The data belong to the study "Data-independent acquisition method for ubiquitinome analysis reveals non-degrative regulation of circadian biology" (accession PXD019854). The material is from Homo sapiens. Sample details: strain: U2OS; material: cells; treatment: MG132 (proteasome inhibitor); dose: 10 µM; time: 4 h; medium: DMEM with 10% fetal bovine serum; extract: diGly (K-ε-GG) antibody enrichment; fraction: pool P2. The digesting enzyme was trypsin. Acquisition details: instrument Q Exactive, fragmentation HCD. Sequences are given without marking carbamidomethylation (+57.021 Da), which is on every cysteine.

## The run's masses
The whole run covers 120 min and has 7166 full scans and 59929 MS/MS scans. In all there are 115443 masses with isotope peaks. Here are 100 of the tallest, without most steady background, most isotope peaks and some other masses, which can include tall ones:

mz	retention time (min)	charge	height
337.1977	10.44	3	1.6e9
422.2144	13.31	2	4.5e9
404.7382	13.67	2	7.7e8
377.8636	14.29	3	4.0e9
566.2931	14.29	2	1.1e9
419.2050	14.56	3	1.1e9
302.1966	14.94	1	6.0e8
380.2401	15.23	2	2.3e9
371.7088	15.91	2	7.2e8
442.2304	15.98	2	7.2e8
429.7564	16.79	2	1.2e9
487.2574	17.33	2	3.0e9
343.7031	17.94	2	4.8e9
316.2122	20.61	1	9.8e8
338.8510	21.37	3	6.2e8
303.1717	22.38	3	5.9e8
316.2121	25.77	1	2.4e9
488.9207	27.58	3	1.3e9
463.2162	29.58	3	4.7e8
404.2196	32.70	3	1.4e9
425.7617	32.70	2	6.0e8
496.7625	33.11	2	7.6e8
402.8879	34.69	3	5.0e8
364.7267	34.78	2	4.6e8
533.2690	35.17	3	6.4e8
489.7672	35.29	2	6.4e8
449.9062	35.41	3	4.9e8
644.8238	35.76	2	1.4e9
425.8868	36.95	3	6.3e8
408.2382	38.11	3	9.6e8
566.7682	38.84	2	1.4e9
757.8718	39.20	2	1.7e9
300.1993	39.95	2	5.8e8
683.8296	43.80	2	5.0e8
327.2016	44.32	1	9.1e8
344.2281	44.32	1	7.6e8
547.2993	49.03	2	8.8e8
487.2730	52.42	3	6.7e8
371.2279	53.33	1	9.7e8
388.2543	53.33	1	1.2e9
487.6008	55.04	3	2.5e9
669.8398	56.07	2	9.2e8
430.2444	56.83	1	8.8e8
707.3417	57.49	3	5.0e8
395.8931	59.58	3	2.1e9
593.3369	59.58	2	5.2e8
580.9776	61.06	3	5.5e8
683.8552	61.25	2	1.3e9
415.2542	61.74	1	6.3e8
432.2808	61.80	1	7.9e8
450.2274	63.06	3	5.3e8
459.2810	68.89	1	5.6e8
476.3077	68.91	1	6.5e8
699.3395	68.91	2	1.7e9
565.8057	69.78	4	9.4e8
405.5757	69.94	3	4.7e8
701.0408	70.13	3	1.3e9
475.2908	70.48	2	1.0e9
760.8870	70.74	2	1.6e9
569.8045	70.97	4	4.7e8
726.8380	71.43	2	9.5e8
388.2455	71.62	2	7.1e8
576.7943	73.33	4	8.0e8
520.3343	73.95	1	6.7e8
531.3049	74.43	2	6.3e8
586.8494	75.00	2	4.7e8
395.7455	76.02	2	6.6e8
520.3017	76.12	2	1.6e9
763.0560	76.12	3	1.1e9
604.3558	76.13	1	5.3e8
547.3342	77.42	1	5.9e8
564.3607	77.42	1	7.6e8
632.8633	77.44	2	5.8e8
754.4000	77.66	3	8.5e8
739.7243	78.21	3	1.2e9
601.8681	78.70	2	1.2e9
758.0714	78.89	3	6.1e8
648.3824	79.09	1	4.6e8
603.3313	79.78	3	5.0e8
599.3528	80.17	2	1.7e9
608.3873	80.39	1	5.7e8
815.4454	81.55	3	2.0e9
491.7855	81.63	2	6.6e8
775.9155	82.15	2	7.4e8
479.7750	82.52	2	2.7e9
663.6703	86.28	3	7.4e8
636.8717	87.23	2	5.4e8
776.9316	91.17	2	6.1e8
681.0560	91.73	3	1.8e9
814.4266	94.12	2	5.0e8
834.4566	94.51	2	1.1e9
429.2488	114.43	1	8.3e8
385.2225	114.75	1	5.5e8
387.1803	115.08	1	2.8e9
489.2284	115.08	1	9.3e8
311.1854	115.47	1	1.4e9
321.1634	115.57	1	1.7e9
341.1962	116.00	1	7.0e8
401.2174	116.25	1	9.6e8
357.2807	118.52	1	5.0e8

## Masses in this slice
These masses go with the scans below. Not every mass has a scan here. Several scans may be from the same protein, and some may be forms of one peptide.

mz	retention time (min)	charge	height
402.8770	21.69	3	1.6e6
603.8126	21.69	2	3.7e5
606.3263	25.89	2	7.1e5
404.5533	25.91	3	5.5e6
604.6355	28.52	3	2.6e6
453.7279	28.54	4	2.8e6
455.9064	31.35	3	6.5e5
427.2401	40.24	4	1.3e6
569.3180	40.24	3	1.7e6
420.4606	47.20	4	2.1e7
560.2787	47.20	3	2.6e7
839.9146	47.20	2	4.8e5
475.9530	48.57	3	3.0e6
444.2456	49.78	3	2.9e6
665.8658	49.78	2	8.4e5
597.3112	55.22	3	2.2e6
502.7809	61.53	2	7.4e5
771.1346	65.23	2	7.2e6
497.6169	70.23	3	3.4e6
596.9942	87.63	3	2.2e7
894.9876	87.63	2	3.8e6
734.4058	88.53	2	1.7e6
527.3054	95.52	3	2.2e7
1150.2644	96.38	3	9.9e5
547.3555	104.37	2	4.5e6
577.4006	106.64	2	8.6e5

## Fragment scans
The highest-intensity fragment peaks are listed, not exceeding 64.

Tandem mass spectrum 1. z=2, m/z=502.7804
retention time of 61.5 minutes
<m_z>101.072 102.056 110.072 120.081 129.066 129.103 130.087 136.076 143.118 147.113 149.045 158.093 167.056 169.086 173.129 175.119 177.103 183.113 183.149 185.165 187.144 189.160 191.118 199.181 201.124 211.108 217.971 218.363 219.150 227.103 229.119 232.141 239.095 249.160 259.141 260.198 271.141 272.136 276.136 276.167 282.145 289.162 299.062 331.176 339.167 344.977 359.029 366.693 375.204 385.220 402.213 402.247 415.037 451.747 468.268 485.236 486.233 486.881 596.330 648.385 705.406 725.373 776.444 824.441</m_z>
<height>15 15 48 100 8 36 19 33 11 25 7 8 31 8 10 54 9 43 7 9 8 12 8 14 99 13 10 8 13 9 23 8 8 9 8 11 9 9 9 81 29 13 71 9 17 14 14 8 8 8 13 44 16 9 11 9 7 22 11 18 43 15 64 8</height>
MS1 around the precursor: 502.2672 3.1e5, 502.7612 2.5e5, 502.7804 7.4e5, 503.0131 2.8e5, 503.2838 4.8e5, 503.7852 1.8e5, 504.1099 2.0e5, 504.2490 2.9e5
Shortlist:
#1 EVAGFVLNR [fairly confident]
Protein: Lambda-crystallin homolog (CRYL1, Q9Y2S2)
Matched peaks: 101.072 is int AG-28 | 102.056 is a1 | 120.081 is imm. F | 129.066 is int AG | 158.093 is y1-17 | 175.119 is y1 | 201.124 is a2 | 211.108 is b2-18 | 229.119 is b2 | 272.136 is y2-17 | 276.136 is int AGF | 282.145 is b3-18 | 289.162 is y2 | 339.167 is b4-18 | 375.204 is int VAGF | 385.220 is y3-17 | 402.247 is y3 | 486.233 is b5-18 | 648.385 is y5 | 705.406 is y6 | 776.444 is y7
Probable second peptide in the scan: M(ox)AQHLQAAVAFVEQGHVR, 4+, precursor 502.76. Ions: 468.268 is y4 | 596.330 is y5 | 725.373 is y6 | 824.441 is y7

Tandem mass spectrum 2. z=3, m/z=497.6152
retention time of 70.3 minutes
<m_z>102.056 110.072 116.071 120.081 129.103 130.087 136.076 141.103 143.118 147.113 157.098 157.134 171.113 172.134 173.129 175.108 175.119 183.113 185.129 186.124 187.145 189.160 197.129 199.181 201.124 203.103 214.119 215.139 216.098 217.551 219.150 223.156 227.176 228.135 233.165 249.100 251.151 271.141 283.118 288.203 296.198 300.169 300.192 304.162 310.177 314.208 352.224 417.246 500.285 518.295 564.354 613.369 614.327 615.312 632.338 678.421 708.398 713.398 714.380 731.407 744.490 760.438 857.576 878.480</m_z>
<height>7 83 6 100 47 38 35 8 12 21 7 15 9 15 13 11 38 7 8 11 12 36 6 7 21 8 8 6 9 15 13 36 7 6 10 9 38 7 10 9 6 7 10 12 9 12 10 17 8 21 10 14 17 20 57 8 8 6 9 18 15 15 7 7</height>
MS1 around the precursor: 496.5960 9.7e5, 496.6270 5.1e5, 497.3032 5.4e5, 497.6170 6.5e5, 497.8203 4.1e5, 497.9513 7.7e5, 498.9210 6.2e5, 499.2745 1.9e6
Shortlist:
#1 GK(gg)SLLFVNTLER [confident]
Protein: Probable ATP-dependent RNA helicase DDX56 (DDX56, Q9NY93)
Matched peaks: 102.056 is imm. E | 120.081 is imm. F | 175.119 is y1 | 296.198 is int SLL-18 | 300.169 is b2 | 304.162 is y2 | 314.208 is int SLL | 417.246 is y3 | 500.285 is b4 | 518.295 is y4 | 613.369 is b5 | 614.327 is y5-18 | 615.312 is y5-17 | 632.338 is y5 | 713.398 is y6-18 | 714.380 is y6-17 | 731.407 is y6 | 760.438 is b6 | 878.480 is y7

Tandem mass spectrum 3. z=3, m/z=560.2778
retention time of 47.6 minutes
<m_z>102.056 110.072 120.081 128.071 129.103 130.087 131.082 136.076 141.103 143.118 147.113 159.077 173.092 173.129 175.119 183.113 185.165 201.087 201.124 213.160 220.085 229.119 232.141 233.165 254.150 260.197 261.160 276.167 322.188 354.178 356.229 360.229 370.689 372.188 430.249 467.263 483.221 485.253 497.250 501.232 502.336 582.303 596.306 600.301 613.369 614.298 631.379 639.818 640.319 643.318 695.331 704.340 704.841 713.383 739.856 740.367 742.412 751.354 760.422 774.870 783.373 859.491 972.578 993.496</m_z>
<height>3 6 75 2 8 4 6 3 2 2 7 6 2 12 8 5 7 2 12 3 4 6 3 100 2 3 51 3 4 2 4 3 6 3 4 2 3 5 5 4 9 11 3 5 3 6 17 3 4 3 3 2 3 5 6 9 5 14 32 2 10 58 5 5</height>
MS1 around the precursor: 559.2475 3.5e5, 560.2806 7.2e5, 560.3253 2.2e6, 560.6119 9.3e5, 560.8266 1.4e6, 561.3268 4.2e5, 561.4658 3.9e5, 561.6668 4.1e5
Shortlist:
#1 ISAEDGLK(gg)HEYFR [confident]
Protein: Cyclin-dependent kinase 11B (CDK11B, P21127) (or a close relative)
Matched peaks: 102.056 is imm. E | 110.072 is imm. H | 120.081 is imm. F | 136.076 is imm. Y | 173.129 is a2 | 175.119 is y1 | 183.113 is b2-18 | 201.124 is b2 | 254.150 is b3-18 | 322.188 is y2 | 485.253 is y3 | 497.250 is y6^2+ | 582.303 is y8^2+ | 614.298 is y4 | 639.818 is y9^2+ | 640.319 is y9^2+ M+1 | 695.331 is y10-18^2+ | 704.340 is y10^2+ | 704.841 is y10^2+ M+1 | 739.856 is y11^2+ | 751.354 is y5 | 783.373 is y12^2+ | 993.496 is y6

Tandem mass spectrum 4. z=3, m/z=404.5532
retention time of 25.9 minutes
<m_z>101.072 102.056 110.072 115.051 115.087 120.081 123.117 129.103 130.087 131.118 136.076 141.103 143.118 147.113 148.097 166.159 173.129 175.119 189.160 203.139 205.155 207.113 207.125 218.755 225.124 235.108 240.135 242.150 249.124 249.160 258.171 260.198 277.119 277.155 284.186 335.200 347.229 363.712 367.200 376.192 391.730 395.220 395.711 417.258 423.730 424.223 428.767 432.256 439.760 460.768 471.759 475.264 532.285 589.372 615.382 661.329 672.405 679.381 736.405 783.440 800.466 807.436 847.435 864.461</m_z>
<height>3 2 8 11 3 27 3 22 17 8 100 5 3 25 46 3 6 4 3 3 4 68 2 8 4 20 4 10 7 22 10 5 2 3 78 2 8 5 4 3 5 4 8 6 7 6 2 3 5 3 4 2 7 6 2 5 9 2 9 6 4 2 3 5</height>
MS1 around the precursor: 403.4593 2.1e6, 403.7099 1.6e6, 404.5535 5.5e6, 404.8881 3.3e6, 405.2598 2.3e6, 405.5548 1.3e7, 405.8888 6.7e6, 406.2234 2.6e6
Shortlist:
#1 AYIQM(ox)K(gg)SLK [confident]
Protein: CCR4-NOT transcription complex subunit 10 (CNOT10, Q9H9A5)
Matched peaks: 101.072 is imm. Q | 129.103 is y1-18 | 130.087 is y1-17 | 136.076 is imm. Y | 147.113 is y1 | 207.113 is a2 | 235.108 is b2 | 242.150 is int IQ | 249.160 is int YI-28 | 260.198 is y2 | 277.155 is int YI | 347.229 is y3 | 423.730 is y6-18^2+ | 424.223 is y6-17^2+ | 589.372 is y4 | 672.405 is y5-64 | 736.405 is y5 | 800.466 is y6-64 | 847.435 is y6-17 | 864.461 is y6

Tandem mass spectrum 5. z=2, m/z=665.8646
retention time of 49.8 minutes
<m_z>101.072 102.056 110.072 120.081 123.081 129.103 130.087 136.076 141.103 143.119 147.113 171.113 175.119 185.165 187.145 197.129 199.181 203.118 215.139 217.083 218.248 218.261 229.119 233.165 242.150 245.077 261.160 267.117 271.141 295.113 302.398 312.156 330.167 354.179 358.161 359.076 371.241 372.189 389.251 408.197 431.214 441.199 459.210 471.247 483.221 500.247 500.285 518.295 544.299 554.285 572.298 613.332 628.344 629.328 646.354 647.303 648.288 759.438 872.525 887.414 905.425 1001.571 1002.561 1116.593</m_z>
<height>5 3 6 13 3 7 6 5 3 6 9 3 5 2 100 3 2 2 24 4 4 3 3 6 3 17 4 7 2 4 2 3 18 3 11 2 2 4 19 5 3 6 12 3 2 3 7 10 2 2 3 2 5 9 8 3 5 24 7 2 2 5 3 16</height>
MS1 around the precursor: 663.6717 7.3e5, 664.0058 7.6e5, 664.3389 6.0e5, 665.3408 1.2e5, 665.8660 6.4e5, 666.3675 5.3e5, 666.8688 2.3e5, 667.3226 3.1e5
Shortlist:
#1 TLDEILQEK(gg)K [confident]
Protein: Cyclin-dependent kinase 11B (CDK11B, P21127) (or a close relative)
Matched peaks: 101.072 is imm. Q | 102.056 is imm. E | 129.103 is y1-18 | 130.087 is y1-17 | 147.113 is y1 | 187.145 is a2 | 197.129 is b2-18 | 215.139 is b2 | 217.083 is int DE-28 | 229.119 is int LD | 242.150 is int LQ | 245.077 is int DE | 312.156 is b3-18 | 330.167 is b3 | 354.179 is int EK(gg)-18 | 358.161 is int LDE | 371.241 is y2-18 | 372.189 is int EK(gg) | 389.251 is y2 | 431.214 is a4 | 441.199 is b4-18 | 459.210 is b4 | 471.247 is int LDEI | 500.247 is int QEK(gg) | 500.285 is y3-18 | 518.295 is y3 | 544.299 is a5 | 554.285 is b5-18 | 572.298 is b5 | 613.332 is int LQEK(gg) | 628.344 is y4-18 | 629.328 is y4-17 | 646.354 is y4 | 759.438 is y5 | 872.525 is y6 | 1001.571 is y7 | 1116.593 is y8

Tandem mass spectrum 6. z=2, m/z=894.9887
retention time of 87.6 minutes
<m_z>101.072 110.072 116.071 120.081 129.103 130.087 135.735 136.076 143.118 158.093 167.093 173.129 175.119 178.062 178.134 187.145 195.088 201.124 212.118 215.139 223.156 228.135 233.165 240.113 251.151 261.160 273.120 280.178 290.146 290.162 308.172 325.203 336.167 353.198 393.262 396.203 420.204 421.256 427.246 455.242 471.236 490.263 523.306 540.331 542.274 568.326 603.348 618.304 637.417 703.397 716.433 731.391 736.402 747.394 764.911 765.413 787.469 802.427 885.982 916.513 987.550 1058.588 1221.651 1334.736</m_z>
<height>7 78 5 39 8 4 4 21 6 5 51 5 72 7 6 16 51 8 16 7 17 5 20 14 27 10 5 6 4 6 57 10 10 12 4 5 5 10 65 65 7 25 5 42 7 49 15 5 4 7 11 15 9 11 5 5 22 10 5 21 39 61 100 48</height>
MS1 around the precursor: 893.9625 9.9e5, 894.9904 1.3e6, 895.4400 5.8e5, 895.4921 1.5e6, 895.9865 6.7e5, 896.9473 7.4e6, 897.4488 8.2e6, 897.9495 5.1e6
Shortlist:
#1 FLGHLYAAEALISLDR [confident]
Protein: CCR4-NOT transcription complex subunit 10 (CNOT10, Q9H9A5)
Matched peaks: 110.072 is imm. H | 120.081 is imm. F | 136.076 is imm. Y | 158.093 is y1-17 | 167.093 is int GH-28 | 173.129 is int IS-28 | 175.119 is y1 | 195.088 is int GH | 201.124 is int IS | 223.156 is int HL-28 | 233.165 is a2 | 251.151 is int HL | 261.160 is b2 | 273.120 is y2-17 | 290.146 is y2 | 308.172 is int LGH | 421.256 is int LGHL | 427.246 is a4 | 455.242 is b4 | 471.236 is int GHLY | 490.263 is y4 | 540.331 is a5 | 568.326 is b5 | 603.348 is y5 | 703.397 is a6 | 716.433 is y6 | 731.391 is b6 | 736.402 is y13^2+ | 764.911 is y14^2+ | 765.413 is y14^2+ M+1 | 787.469 is y7 | 802.427 is b7 | 885.982 is parent-18^2+ | 916.513 is y8 | 987.550 is y9 | 1058.588 is y10 | 1221.651 is y11 | 1334.736 is y12

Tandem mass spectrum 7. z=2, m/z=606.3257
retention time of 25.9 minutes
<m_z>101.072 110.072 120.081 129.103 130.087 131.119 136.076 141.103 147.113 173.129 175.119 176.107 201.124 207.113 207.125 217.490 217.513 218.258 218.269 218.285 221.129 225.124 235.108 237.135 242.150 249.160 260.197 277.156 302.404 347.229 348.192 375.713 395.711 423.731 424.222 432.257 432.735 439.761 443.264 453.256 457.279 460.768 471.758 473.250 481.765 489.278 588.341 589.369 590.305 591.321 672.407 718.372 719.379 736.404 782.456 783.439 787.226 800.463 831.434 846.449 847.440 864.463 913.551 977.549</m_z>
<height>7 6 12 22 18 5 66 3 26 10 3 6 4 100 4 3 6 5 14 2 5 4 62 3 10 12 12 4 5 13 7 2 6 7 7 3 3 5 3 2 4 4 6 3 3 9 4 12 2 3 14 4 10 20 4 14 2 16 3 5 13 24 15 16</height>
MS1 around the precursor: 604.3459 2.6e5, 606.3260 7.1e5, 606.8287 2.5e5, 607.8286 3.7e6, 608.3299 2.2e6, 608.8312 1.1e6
The same neutral mass as scan 4, at another charge and at about the same time. Shared peaks include that scan's b2, y1, y2, y3, y4, y5 and y6.
Shortlist:
#1 AYIQM(ox)K(gg)SLK [confident]
Protein: CCR4-NOT transcription complex subunit 10 (CNOT10, Q9H9A5)
Matched peaks: 101.072 is imm. Q | 129.103 is y1-18 | 130.087 is y1-17 | 136.076 is imm. Y | 147.113 is y1 | 173.129 is int SL-28 | 201.124 is int SL | 207.113 is a2 | 235.108 is b2 | 242.150 is int IQ | 249.160 is int YI-28 | 260.197 is y2 | 277.156 is int YI | 347.229 is y3 | 348.192 is b3 | 423.731 is y6-18^2+ | 424.222 is y6-17^2+ | 432.735 is y6^2+ | 443.264 is int K(gg)SL | 457.279 is y7-64^2+ | 489.278 is y7^2+ | 589.369 is y4 | 672.407 is y5-64 | 719.379 is y5-17 | 736.404 is y5 | 800.463 is y6-64 | 846.449 is y6-18 | 847.440 is y6-17 | 864.463 is y6 | 913.551 is y7-64 | 977.549 is y7

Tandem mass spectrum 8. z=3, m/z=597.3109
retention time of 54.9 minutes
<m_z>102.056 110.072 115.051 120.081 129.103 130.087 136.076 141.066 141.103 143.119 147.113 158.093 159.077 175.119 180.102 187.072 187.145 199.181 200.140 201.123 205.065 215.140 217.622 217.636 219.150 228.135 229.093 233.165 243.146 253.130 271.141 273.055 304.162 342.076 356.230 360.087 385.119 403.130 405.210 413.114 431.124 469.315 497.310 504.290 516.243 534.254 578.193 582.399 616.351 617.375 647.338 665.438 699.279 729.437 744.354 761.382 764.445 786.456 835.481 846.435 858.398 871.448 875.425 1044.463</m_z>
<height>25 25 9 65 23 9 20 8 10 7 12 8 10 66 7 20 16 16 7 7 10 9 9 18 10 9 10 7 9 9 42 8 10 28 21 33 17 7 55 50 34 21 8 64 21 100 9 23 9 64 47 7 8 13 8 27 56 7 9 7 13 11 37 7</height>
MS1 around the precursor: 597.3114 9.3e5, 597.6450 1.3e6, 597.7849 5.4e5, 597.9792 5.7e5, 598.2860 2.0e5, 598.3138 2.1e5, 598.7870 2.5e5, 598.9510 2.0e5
Shortlist:
#1 LK(gg)LLM(ox)GENNLETER [confident]
Protein: Beta-1,3-galactosyl-O-glycosyl-glycoprotein beta-1,6-N-acetylglucosaminyltransferase (GCNT1, Q02742)
Matched peaks: 102.056 is imm. E | 158.093 is y1-17 | 175.119 is y1 | 304.162 is y2 | 356.230 is b2 | 405.210 is y3 | 469.315 is b3 | 516.243 is y4-18 | 534.254 is y4 | 582.399 is b4 | 616.351 is int K(gg)LLM(ox) | 647.338 is y5 | 665.438 is b5-64 | 729.437 is b5 | 744.354 is y6-17 | 761.382 is y6 | 786.456 is b6 | 858.398 is y7-17 | 875.425 is y7 | 1044.463 is y9-17

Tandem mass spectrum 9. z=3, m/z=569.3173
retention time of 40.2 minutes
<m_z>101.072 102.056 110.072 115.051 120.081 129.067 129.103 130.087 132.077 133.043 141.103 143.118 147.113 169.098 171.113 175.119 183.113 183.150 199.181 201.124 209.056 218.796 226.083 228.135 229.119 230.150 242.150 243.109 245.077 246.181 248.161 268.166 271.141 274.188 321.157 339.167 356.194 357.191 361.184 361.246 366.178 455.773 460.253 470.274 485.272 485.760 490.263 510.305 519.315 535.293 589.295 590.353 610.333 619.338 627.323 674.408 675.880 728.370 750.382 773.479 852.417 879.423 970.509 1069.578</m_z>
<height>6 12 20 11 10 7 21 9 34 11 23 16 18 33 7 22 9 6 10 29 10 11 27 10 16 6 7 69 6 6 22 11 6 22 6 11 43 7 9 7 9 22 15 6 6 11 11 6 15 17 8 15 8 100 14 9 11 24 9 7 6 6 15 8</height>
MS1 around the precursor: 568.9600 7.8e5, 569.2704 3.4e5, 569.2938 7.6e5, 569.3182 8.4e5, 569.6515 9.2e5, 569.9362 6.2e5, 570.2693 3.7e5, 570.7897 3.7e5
Shortlist:
#1 NQLLPAVK(gg)THSEVR [confident]
Protein: CCR4-NOT transcription complex subunit 10 (CNOT10, Q9H9A5)
Matched peaks: 101.072 is imm. Q | 102.056 is imm. E | 110.072 is imm. H | 141.103 is int PA-28 | 143.118 is int AV-28 | 169.098 is int PA | 171.113 is int AV | 175.119 is y1 | 201.124 is int EV-28 | 226.083 is b2-17 | 229.119 is int EV | 242.150 is int QL | 243.109 is b2 | 268.166 is int PAV | 274.188 is y2 | 339.167 is b3-17 | 356.194 is b3 | 485.760 is y7^2+ | 490.263 is y4 | 510.305 is int PAVK(gg) | 535.293 is y8^2+ | 610.333 is y10-18^2+ | 619.338 is y10^2+ | 627.323 is y5 | 675.880 is y11^2+ | 728.370 is y6 | 970.509 is y7 | 1069.578 is y8

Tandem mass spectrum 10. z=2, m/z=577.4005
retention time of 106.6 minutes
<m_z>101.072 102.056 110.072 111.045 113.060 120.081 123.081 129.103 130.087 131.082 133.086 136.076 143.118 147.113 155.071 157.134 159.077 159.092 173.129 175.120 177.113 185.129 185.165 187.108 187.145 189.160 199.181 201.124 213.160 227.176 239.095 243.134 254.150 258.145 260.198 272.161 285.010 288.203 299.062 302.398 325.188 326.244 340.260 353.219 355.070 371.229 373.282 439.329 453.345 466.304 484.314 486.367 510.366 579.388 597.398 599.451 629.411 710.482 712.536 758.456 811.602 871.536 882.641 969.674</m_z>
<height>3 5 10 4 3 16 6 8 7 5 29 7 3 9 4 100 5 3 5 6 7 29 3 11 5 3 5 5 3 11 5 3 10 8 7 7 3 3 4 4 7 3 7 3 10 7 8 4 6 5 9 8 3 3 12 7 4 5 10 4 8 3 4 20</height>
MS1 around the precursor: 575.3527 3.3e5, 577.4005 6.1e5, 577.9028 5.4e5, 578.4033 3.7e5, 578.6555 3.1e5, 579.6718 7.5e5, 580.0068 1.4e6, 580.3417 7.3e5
Shortlist:
#1 AISAVLLLLLK [confident]
Protein: Striatin-interacting protein 1 (STRIP1, Q5VSL9)
Matched peaks: 129.103 is y1-18 | 130.087 is y1-17 | 131.082 is int SA-28 | 147.113 is y1 | 157.134 is a2 | 159.077 is int SA | 173.129 is int IS-28 | 185.129 is b2 | 185.165 is int VL-28 | 199.181 is int LL-28 | 201.124 is int IS | 213.160 is int VL | 227.176 is int LL | 254.150 is b3-18 | 258.145 is int SAV | 260.198 is y2 | 272.161 is b3 | 325.188 is b4-18 | 326.244 is int VLL | 340.260 is int LLL | 371.229 is int ISAV | 373.282 is y3 | 439.329 is int VLLL | 453.345 is int LLLL | 486.367 is y4 | 599.451 is y5 | 712.536 is y6 | 811.602 is y7 | 882.641 is y8 | 969.674 is y9

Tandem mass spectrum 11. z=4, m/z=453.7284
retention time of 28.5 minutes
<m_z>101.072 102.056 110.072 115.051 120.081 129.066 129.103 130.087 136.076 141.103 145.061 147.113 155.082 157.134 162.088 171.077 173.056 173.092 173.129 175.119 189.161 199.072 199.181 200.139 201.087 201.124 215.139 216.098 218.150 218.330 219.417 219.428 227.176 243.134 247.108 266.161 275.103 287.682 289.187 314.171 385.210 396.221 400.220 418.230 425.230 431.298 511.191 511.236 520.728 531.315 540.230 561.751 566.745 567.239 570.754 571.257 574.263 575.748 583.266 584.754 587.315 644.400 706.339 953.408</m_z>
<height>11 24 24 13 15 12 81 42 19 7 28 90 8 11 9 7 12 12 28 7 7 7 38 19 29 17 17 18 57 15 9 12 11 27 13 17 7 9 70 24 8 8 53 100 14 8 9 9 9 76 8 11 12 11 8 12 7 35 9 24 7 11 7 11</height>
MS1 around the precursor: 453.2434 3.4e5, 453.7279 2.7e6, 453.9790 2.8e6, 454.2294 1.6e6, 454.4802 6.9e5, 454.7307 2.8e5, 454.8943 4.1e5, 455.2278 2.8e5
Shortlist:
#1 DGSNHK(gg)AESGALIEAAK [confident]
Protein: CCR4-NOT transcription complex subunit 10 (CNOT10, Q9H9A5)
Matched peaks: 101.072 is int GA-28 | 102.056 is imm. E | 110.072 is imm. H | 129.066 is int GA | 129.103 is y1-18 | 130.087 is y1-17 | 145.061 is a2 | 147.113 is y1 | 173.056 is b2 | 173.092 is int AE-28 | 199.181 is int LI-28 | 200.139 is y2-18 | 201.087 is int AE | 201.124 is y2-17 | 215.139 is int IE-28 | 216.098 is int SGA | 218.150 is y2 | 227.176 is int LI | 243.134 is int IE | 266.161 is y5^2+ | 289.187 is y3 | 314.171 is int IEA | 385.210 is int IEAA | 400.220 is y4-18 | 418.230 is y4 | 511.191 is b5 | 520.728 is b9^2+ | 531.315 is y5 | 540.230 is b10-18^2+ | 575.748 is b11-18^2+ | 584.754 is b11^2+ | 644.400 is y6 | 953.408 is b8

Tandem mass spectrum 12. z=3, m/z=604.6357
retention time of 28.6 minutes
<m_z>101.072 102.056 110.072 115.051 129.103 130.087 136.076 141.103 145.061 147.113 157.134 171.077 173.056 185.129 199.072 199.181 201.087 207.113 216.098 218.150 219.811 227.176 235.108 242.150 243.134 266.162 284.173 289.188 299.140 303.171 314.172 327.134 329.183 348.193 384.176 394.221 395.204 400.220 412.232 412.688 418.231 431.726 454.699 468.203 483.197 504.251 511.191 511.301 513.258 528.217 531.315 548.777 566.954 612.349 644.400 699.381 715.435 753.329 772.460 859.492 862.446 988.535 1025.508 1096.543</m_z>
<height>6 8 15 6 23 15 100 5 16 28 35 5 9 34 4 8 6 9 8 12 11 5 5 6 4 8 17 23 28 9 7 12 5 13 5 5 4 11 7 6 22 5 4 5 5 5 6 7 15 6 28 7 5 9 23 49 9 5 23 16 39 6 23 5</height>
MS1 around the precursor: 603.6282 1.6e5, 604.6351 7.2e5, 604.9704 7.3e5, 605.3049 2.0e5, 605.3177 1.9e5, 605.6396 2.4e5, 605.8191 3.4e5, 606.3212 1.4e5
The same neutral mass as scan 11, at another charge and at about the same time. The peaks in common include that scan's b5, y1, y2, y3, y4, y5, y5^2+ and y6.
Shortlist:
#1 DGSNHK(gg)AESGALIEAAK [confident]
Protein: CCR4-NOT transcription complex subunit 10 (CNOT10, Q9H9A5)
Matched peaks: 102.056 is imm. E | 110.072 is imm. H | 129.103 is y1-18 | 130.087 is y1-17 | 145.061 is a2 | 147.113 is y1 | 173.056 is b2 | 216.098 is int SGA | 218.150 is y2 | 242.150 is int GAL | 266.162 is y5^2+ | 289.188 is y3 | 314.172 is int IEA | 329.183 is int SGAL | 400.220 is y4-18 | 412.688 is b7^2+ | 418.231 is y4 | 468.203 is b8-18^2+ | 483.197 is a5 | 511.191 is b5 | 531.315 is y5 | 644.400 is y6 | 715.435 is y7 | 753.329 is b6 | 772.460 is y8 | 859.492 is y9 | 988.535 is y10

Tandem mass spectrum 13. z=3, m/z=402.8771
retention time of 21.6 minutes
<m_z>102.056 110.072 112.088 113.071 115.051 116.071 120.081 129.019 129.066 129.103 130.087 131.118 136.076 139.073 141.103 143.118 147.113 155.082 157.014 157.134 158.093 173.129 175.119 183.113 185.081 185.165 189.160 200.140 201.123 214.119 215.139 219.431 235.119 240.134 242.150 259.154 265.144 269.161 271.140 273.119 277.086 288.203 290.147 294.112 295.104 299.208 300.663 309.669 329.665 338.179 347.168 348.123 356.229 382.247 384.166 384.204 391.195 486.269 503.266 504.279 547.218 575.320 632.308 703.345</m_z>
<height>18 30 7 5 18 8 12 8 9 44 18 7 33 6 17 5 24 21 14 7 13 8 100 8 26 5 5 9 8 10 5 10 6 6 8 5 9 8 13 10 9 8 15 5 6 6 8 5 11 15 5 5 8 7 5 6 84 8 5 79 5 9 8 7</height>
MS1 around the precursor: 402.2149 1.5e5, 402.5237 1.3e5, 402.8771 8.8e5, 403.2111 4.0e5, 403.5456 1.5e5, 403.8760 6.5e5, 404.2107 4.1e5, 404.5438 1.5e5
Shortlist:
#1 LK(gg)M(ox)EALTDR [confident]
Protein: Cell cycle checkpoint protein RAD17 (RAD17, O75943)
Matched peaks: 102.056 is imm. E | 112.088 is imm. R-17 | 158.093 is y1-17 | 175.119 is y1 | 273.119 is y2-17 | 290.147 is y2 | 348.123 is int M(ox)EA | 356.229 is b2 | 391.195 is y3 | 486.269 is y4-18 | 503.266 is b3 | 504.279 is y4 | 575.320 is y5 | 632.308 is b4 | 703.345 is b5

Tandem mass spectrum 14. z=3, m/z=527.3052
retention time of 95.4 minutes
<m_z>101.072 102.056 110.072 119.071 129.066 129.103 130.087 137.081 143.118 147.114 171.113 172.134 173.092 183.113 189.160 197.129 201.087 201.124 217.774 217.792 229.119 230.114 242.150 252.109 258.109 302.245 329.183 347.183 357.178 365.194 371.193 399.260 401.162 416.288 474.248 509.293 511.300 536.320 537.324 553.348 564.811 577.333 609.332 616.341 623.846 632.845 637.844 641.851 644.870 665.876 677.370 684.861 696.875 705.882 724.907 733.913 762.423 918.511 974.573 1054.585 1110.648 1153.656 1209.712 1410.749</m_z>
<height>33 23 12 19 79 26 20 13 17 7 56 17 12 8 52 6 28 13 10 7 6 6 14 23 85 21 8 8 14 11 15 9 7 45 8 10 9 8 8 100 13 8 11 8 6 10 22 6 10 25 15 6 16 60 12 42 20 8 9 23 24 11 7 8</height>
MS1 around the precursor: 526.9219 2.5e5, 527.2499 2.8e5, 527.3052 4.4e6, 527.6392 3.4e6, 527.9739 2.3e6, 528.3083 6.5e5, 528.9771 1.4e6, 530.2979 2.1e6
Shortlist:
#1 IGAEVYH(ox)HLKGVIK [doubtful]
#2 IGAEVYHH(ox)LKGVIK [doubtful]
Protein: Beta-enolase (ENO3, P13929), if the peptide is right
Matched peaks (top candidate): 102.056 is imm. E | 110.072 is imm. H | 129.103 is y1-18 | 130.087 is y1-17 | 143.118 is a2 | 147.114 is y1 | 171.113 is b2 | 242.150 is b3 | 258.109 is int GAE | 357.178 is int GAEV | 371.193 is b4 | 399.260 is y4-17 | 416.288 is y4 | 724.907 is y13-18^2+ | 733.913 is y13^2+ | 1110.648 is y9 | 1209.712 is y10

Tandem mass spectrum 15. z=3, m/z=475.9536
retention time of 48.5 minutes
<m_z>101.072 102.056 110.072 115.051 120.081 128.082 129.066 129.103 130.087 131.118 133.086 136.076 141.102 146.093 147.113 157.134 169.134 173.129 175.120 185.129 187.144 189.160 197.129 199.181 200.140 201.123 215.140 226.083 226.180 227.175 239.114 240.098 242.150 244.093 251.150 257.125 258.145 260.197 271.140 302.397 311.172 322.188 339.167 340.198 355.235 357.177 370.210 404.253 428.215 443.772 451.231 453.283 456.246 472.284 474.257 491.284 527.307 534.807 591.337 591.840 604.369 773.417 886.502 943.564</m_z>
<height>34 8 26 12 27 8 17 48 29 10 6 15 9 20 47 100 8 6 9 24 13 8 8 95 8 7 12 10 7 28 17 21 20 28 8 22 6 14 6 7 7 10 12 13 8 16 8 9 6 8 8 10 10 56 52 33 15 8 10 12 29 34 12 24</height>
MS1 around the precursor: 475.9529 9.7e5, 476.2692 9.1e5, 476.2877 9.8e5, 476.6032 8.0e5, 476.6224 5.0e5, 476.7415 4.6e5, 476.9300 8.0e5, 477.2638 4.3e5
Shortlist:
#1 LLQQPK(gg)LSGSLK [confident]
Protein: CCR4-NOT transcription complex subunit 10 (CNOT10, Q9H9A5)
Matched peaks: 101.072 is imm. Q | 129.103 is y1-18 | 130.087 is y1-17 | 147.113 is y1 | 199.181 is a2 | 227.175 is b2 | 258.145 is int LSG | 260.197 is y2 | 355.235 is b3 | 370.210 is int LQQ | 404.253 is y4 | 453.283 is int PK(gg)L | 472.284 is y8^2+ | 474.257 is y5-17 | 491.284 is y5 | 527.307 is y9-18^2+ | 591.337 is y10-18^2+ | 591.840 is y10-18^2+ M+1 | 604.369 is y6 | 943.564 is y8

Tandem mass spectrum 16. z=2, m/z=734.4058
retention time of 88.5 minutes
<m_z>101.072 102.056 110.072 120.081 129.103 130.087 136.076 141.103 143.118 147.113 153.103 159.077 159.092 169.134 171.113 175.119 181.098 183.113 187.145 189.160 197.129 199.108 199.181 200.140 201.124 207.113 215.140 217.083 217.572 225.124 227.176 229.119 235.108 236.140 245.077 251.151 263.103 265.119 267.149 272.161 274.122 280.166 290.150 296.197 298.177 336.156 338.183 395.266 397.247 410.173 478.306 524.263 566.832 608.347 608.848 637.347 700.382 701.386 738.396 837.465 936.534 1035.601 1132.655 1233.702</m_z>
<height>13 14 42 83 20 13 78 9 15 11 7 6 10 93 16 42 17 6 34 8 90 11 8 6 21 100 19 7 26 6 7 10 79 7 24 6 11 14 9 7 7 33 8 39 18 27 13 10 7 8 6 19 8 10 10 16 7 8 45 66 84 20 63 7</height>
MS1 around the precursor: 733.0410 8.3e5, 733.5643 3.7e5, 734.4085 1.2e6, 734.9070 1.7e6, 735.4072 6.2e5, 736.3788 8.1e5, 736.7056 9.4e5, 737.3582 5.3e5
Shortlist:
#1 AYTPVVVTLWYR [confident]
Protein: Cyclin-dependent kinase 11B (CDK11B, P21127)
Matched peaks: 136.076 is imm. Y | 159.092 is imm. W | 169.134 is int PV-28 | 171.113 is int TP-28 | 175.119 is y1 | 181.098 is int TP-18 | 183.113 is int VT-18 | 187.145 is int TL-28 | 197.129 is int PV | 199.108 is int TP | 201.124 is int VT | 207.113 is a2 | 215.140 is int TL | 235.108 is b2 | 265.119 is int YT | 280.166 is int TPV-18 | 296.197 is int PVV | 298.177 is int TPV | 336.156 is b3 | 338.183 is y2 | 395.266 is int PVVV | 397.247 is int TPVV | 524.263 is y3 | 566.832 is y9^2+ | 608.347 is y10-18^2+ | 608.848 is y10-17^2+ | 637.347 is y4 | 738.396 is y5 | 837.465 is y6 | 936.534 is y7 | 1035.601 is y8 | 1132.655 is y9 | 1233.702 is y10

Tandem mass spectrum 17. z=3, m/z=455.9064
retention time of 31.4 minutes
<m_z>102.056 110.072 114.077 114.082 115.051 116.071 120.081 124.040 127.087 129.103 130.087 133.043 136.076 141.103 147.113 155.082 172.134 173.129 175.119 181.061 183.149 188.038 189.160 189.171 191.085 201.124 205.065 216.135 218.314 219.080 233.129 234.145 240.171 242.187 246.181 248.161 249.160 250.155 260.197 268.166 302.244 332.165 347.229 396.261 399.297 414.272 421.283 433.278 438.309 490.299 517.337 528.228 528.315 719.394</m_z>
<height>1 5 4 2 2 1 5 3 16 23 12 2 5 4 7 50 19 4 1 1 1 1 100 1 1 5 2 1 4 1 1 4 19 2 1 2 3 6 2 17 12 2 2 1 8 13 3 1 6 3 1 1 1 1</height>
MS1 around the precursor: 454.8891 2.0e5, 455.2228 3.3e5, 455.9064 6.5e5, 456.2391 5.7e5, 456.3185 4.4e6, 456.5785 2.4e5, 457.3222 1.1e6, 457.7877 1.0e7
Shortlist:
#1 GM(ox)SLK(gg)SDAVLSK [leaning]
Protein: Cell cycle checkpoint protein RAD17 (RAD17, O75943), if the peptide is right
Matched peaks: 129.103 is y1-18 | 130.087 is y1-17 | 147.113 is y1 | 205.065 is b2 | 216.135 is y2-18 | 234.145 is y2 | 347.229 is y3 | 517.337 is y5 | 719.394 is y7

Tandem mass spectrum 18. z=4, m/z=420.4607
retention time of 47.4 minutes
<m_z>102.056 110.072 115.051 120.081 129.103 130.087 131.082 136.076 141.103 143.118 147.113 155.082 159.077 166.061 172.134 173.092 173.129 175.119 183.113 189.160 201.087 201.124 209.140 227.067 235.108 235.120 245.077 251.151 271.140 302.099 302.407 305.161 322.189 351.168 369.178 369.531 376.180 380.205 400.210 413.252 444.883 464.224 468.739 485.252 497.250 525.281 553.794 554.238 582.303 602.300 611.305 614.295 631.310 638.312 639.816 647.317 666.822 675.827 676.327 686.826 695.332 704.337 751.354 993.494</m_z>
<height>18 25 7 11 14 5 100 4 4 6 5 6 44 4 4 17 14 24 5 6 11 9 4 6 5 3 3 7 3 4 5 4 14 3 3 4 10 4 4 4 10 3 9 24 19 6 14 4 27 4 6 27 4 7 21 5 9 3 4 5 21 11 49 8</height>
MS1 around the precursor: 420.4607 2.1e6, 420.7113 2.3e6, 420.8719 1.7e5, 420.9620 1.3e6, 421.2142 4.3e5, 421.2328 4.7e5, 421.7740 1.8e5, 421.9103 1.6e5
Same neutral mass as scan 3, in a different charge state and at about the same time. Recurring here: scan 3's y3, y4, y5, y6, y6^2+, y8^2+, y9^2+ and y10^2+.
Shortlist:
#1 ISAEDGLK(gg)HEYFR [confident]
Protein: Cyclin-dependent kinase 11B (CDK11B, P21127) (or a close relative)
Matched peaks: 102.056 is imm. E | 110.072 is imm. H | 120.081 is imm. F | 131.082 is int SA-28 | 136.076 is imm. Y | 159.077 is int SA | 173.092 is int AE-28 | 173.129 is a2 | 175.119 is y1 | 183.113 is b2-18 | 201.087 is int AE | 201.124 is b2 | 227.067 is int ED-18 | 245.077 is int ED | 302.099 is int EDG | 305.161 is y2-17 | 322.189 is y2 | 369.531 is y7^3+ | 376.180 is y5^2+ | 380.205 is int K(gg)H | 413.252 is int GLK(gg) | 485.252 is y3 | 497.250 is y6^2+ | 553.794 is y7^2+ | 582.303 is y8^2+ | 614.295 is y4 | 631.310 is y9-17^2+ | 639.816 is y9^2+ | 695.332 is y10-18^2+ | 704.337 is y10^2+ | 751.354 is y5 | 993.494 is y6

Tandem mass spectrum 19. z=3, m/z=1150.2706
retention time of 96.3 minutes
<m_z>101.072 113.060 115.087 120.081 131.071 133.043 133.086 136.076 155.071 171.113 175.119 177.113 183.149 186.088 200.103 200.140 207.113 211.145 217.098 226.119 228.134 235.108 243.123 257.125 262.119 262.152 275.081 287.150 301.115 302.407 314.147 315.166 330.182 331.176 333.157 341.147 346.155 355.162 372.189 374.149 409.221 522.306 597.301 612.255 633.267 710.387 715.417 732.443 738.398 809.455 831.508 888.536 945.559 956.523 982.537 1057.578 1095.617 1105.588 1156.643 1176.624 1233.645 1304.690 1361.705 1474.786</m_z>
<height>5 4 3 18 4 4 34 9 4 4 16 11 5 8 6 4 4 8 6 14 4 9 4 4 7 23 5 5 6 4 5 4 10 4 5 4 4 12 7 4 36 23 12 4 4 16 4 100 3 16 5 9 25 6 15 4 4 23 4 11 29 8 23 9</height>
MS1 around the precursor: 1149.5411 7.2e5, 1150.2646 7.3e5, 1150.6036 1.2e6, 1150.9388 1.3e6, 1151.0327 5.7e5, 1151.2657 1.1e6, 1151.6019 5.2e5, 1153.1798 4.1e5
Shortlist:
#1 FSLPQEK(gg)IVFNAQGDSVLGAGACGGVPIIFSR [fairly confident]
Protein: Nuclear pore complex protein Nup133 (NUP133, Q8WUM0)
Matched peaks: 101.072 is imm. Q | 120.081 is imm. F | 133.043 is imm. C(cam) | 171.113 is int LG | 175.119 is y1 | 183.149 is int LP-28 | 186.088 is int NA | 200.103 is int AQ | 207.113 is a2 | 211.145 is int LP | 217.098 is b2-18 | 226.119 is int PQ | 235.108 is b2 | 257.125 is int AQG | 262.119 is int FN | 262.152 is y2 | 275.081 is int CGG | 301.115 is int QGD | 314.147 is int NAQ | 330.182 is b3-18 | 333.157 is int FNA | 355.162 is int PQE | 372.189 is int EK(gg) | 374.149 is int CGGV | 409.221 is y3 | 522.306 is y4 | 597.301 is int PQEK(gg) | 710.387 is int PQEK(gg)I | 715.417 is y6-17 | 732.443 is y6 | 809.455 is int PQEK(gg)IV | 831.508 is y7 | 888.536 is y8 | 945.559 is y9 | 1057.578 is b8 | 1105.588 is y10 | 1156.643 is b9 | 1176.624 is y11 | 1233.645 is y12 | 1304.690 is y13 | 1361.705 is y14 | 1474.786 is y15

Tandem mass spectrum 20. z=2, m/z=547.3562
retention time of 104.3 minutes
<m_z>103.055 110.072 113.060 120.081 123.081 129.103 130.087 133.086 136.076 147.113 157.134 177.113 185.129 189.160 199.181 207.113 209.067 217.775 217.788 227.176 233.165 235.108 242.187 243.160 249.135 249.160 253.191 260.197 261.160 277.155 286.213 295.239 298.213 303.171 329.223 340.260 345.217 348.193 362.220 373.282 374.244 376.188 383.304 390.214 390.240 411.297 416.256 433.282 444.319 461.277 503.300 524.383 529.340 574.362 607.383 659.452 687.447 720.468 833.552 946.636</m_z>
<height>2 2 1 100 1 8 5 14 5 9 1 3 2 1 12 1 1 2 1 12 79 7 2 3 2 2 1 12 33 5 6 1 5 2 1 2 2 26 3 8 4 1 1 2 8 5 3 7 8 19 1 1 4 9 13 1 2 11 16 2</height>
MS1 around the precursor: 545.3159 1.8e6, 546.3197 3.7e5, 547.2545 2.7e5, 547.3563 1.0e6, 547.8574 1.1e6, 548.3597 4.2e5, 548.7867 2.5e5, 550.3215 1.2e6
Shortlist:
#1 FLLLYALLK [confident]
Protein: Probable ATP-dependent RNA helicase DDX56 (DDX56, Q9NY93)
Matched peaks: 120.081 is imm. F | 129.103 is y1-18 | 130.087 is y1-17 | 136.076 is imm. Y | 147.113 is y1 | 157.134 is int AL-28 | 185.129 is int AL | 199.181 is int LL-28 | 207.113 is int YA-28 | 227.176 is int LL | 233.165 is a2 | 235.108 is int YA | 242.187 is y2-18 | 249.160 is int LY-28 | 260.197 is y2 | 261.160 is b2 | 277.155 is int LY | 298.213 is int ALL | 340.260 is int LLL | 348.193 is int LYA | 373.282 is y3 | 374.244 is b3 | 390.240 is int LLY | 444.319 is y4 | 461.277 is int LLYA | 607.383 is y5 | 720.468 is y6 | 833.552 is y7 | 946.636 is y8

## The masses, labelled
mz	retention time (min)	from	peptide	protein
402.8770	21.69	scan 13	LK(gg)M(ox)EALTDR	RAD17
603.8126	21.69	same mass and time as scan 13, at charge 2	LK(gg)M(ox)EALTDR	RAD17
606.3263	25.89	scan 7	AYIQM(ox)K(gg)SLK	CNOT10
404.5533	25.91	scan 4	AYIQM(ox)K(gg)SLK	CNOT10
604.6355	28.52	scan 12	DGSNHK(gg)AESGALIEAAK	CNOT10
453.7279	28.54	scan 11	DGSNHK(gg)AESGALIEAAK	CNOT10
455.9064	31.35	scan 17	GM(ox)SLK(gg)SDAVLSK (uncertain)	RAD17, if the peptide is right
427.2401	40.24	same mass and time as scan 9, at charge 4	NQLLPAVK(gg)THSEVR	CNOT10
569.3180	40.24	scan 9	NQLLPAVK(gg)THSEVR	CNOT10
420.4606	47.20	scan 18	ISAEDGLK(gg)HEYFR	CDK11B (or a close relative)
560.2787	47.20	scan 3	ISAEDGLK(gg)HEYFR	CDK11B (or a close relative)
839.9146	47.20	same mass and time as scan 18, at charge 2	ISAEDGLK(gg)HEYFR	CDK11B (or a close relative)
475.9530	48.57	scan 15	LLQQPK(gg)LSGSLK	CNOT10
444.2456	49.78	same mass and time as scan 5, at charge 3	TLDEILQEK(gg)K	CDK11B (or a close relative)
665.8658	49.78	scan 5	TLDEILQEK(gg)K	CDK11B (or a close relative)
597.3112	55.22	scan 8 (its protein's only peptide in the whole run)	LK(gg)LLM(ox)GENNLETER	GCNT1 (rests on one peptide)
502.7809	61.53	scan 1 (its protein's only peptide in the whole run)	EVAGFVLNR	CRYL1 (rests on one peptide)
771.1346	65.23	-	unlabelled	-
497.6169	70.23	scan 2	GK(gg)SLLFVNTLER	DDX56
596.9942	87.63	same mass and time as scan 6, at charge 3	FLGHLYAAEALISLDR	CNOT10
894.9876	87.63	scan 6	FLGHLYAAEALISLDR	CNOT10
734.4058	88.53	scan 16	AYTPVVVTLWYR	CDK11B
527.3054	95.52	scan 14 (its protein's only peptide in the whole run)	IGAEVYH(ox)HLKGVIK (only a guess)	ENO3, if the peptide is right (rests on one peptide)
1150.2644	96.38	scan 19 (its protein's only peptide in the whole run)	FSLPQEK(gg)IVFNAQGDSVLGAGACGGVPIIFSR	NUP133 (rests on one peptide)
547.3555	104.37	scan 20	FLLLYALLK	DDX56
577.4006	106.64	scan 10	AISAVLLLLLK	STRIP1

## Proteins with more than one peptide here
- Scans 2 and 20: 2 peptides of Probable ATP-dependent RNA helicase DDX56 (DDX56, Q9NY93). These scans cover residues 245-253 and 259-270 of its 547 residues.
- Scans 3, 5, 16 and 18: 3 peptides of Cyclin-dependent kinase 11B (CDK11B, P21127). These scans cover residues 12-21, 593-604 and 712-724 of its 795 residues. 2 of the peptides could also come from a close relative.
- Scans 4, 6, 7, 9, 11, 12 and 15: 5 peptides of CCR4-NOT transcription complex subunit 10 (CNOT10, Q9H9A5). These scans cover residues 199-215, 225-233, 559-586 and 706-719 of its 744 residues.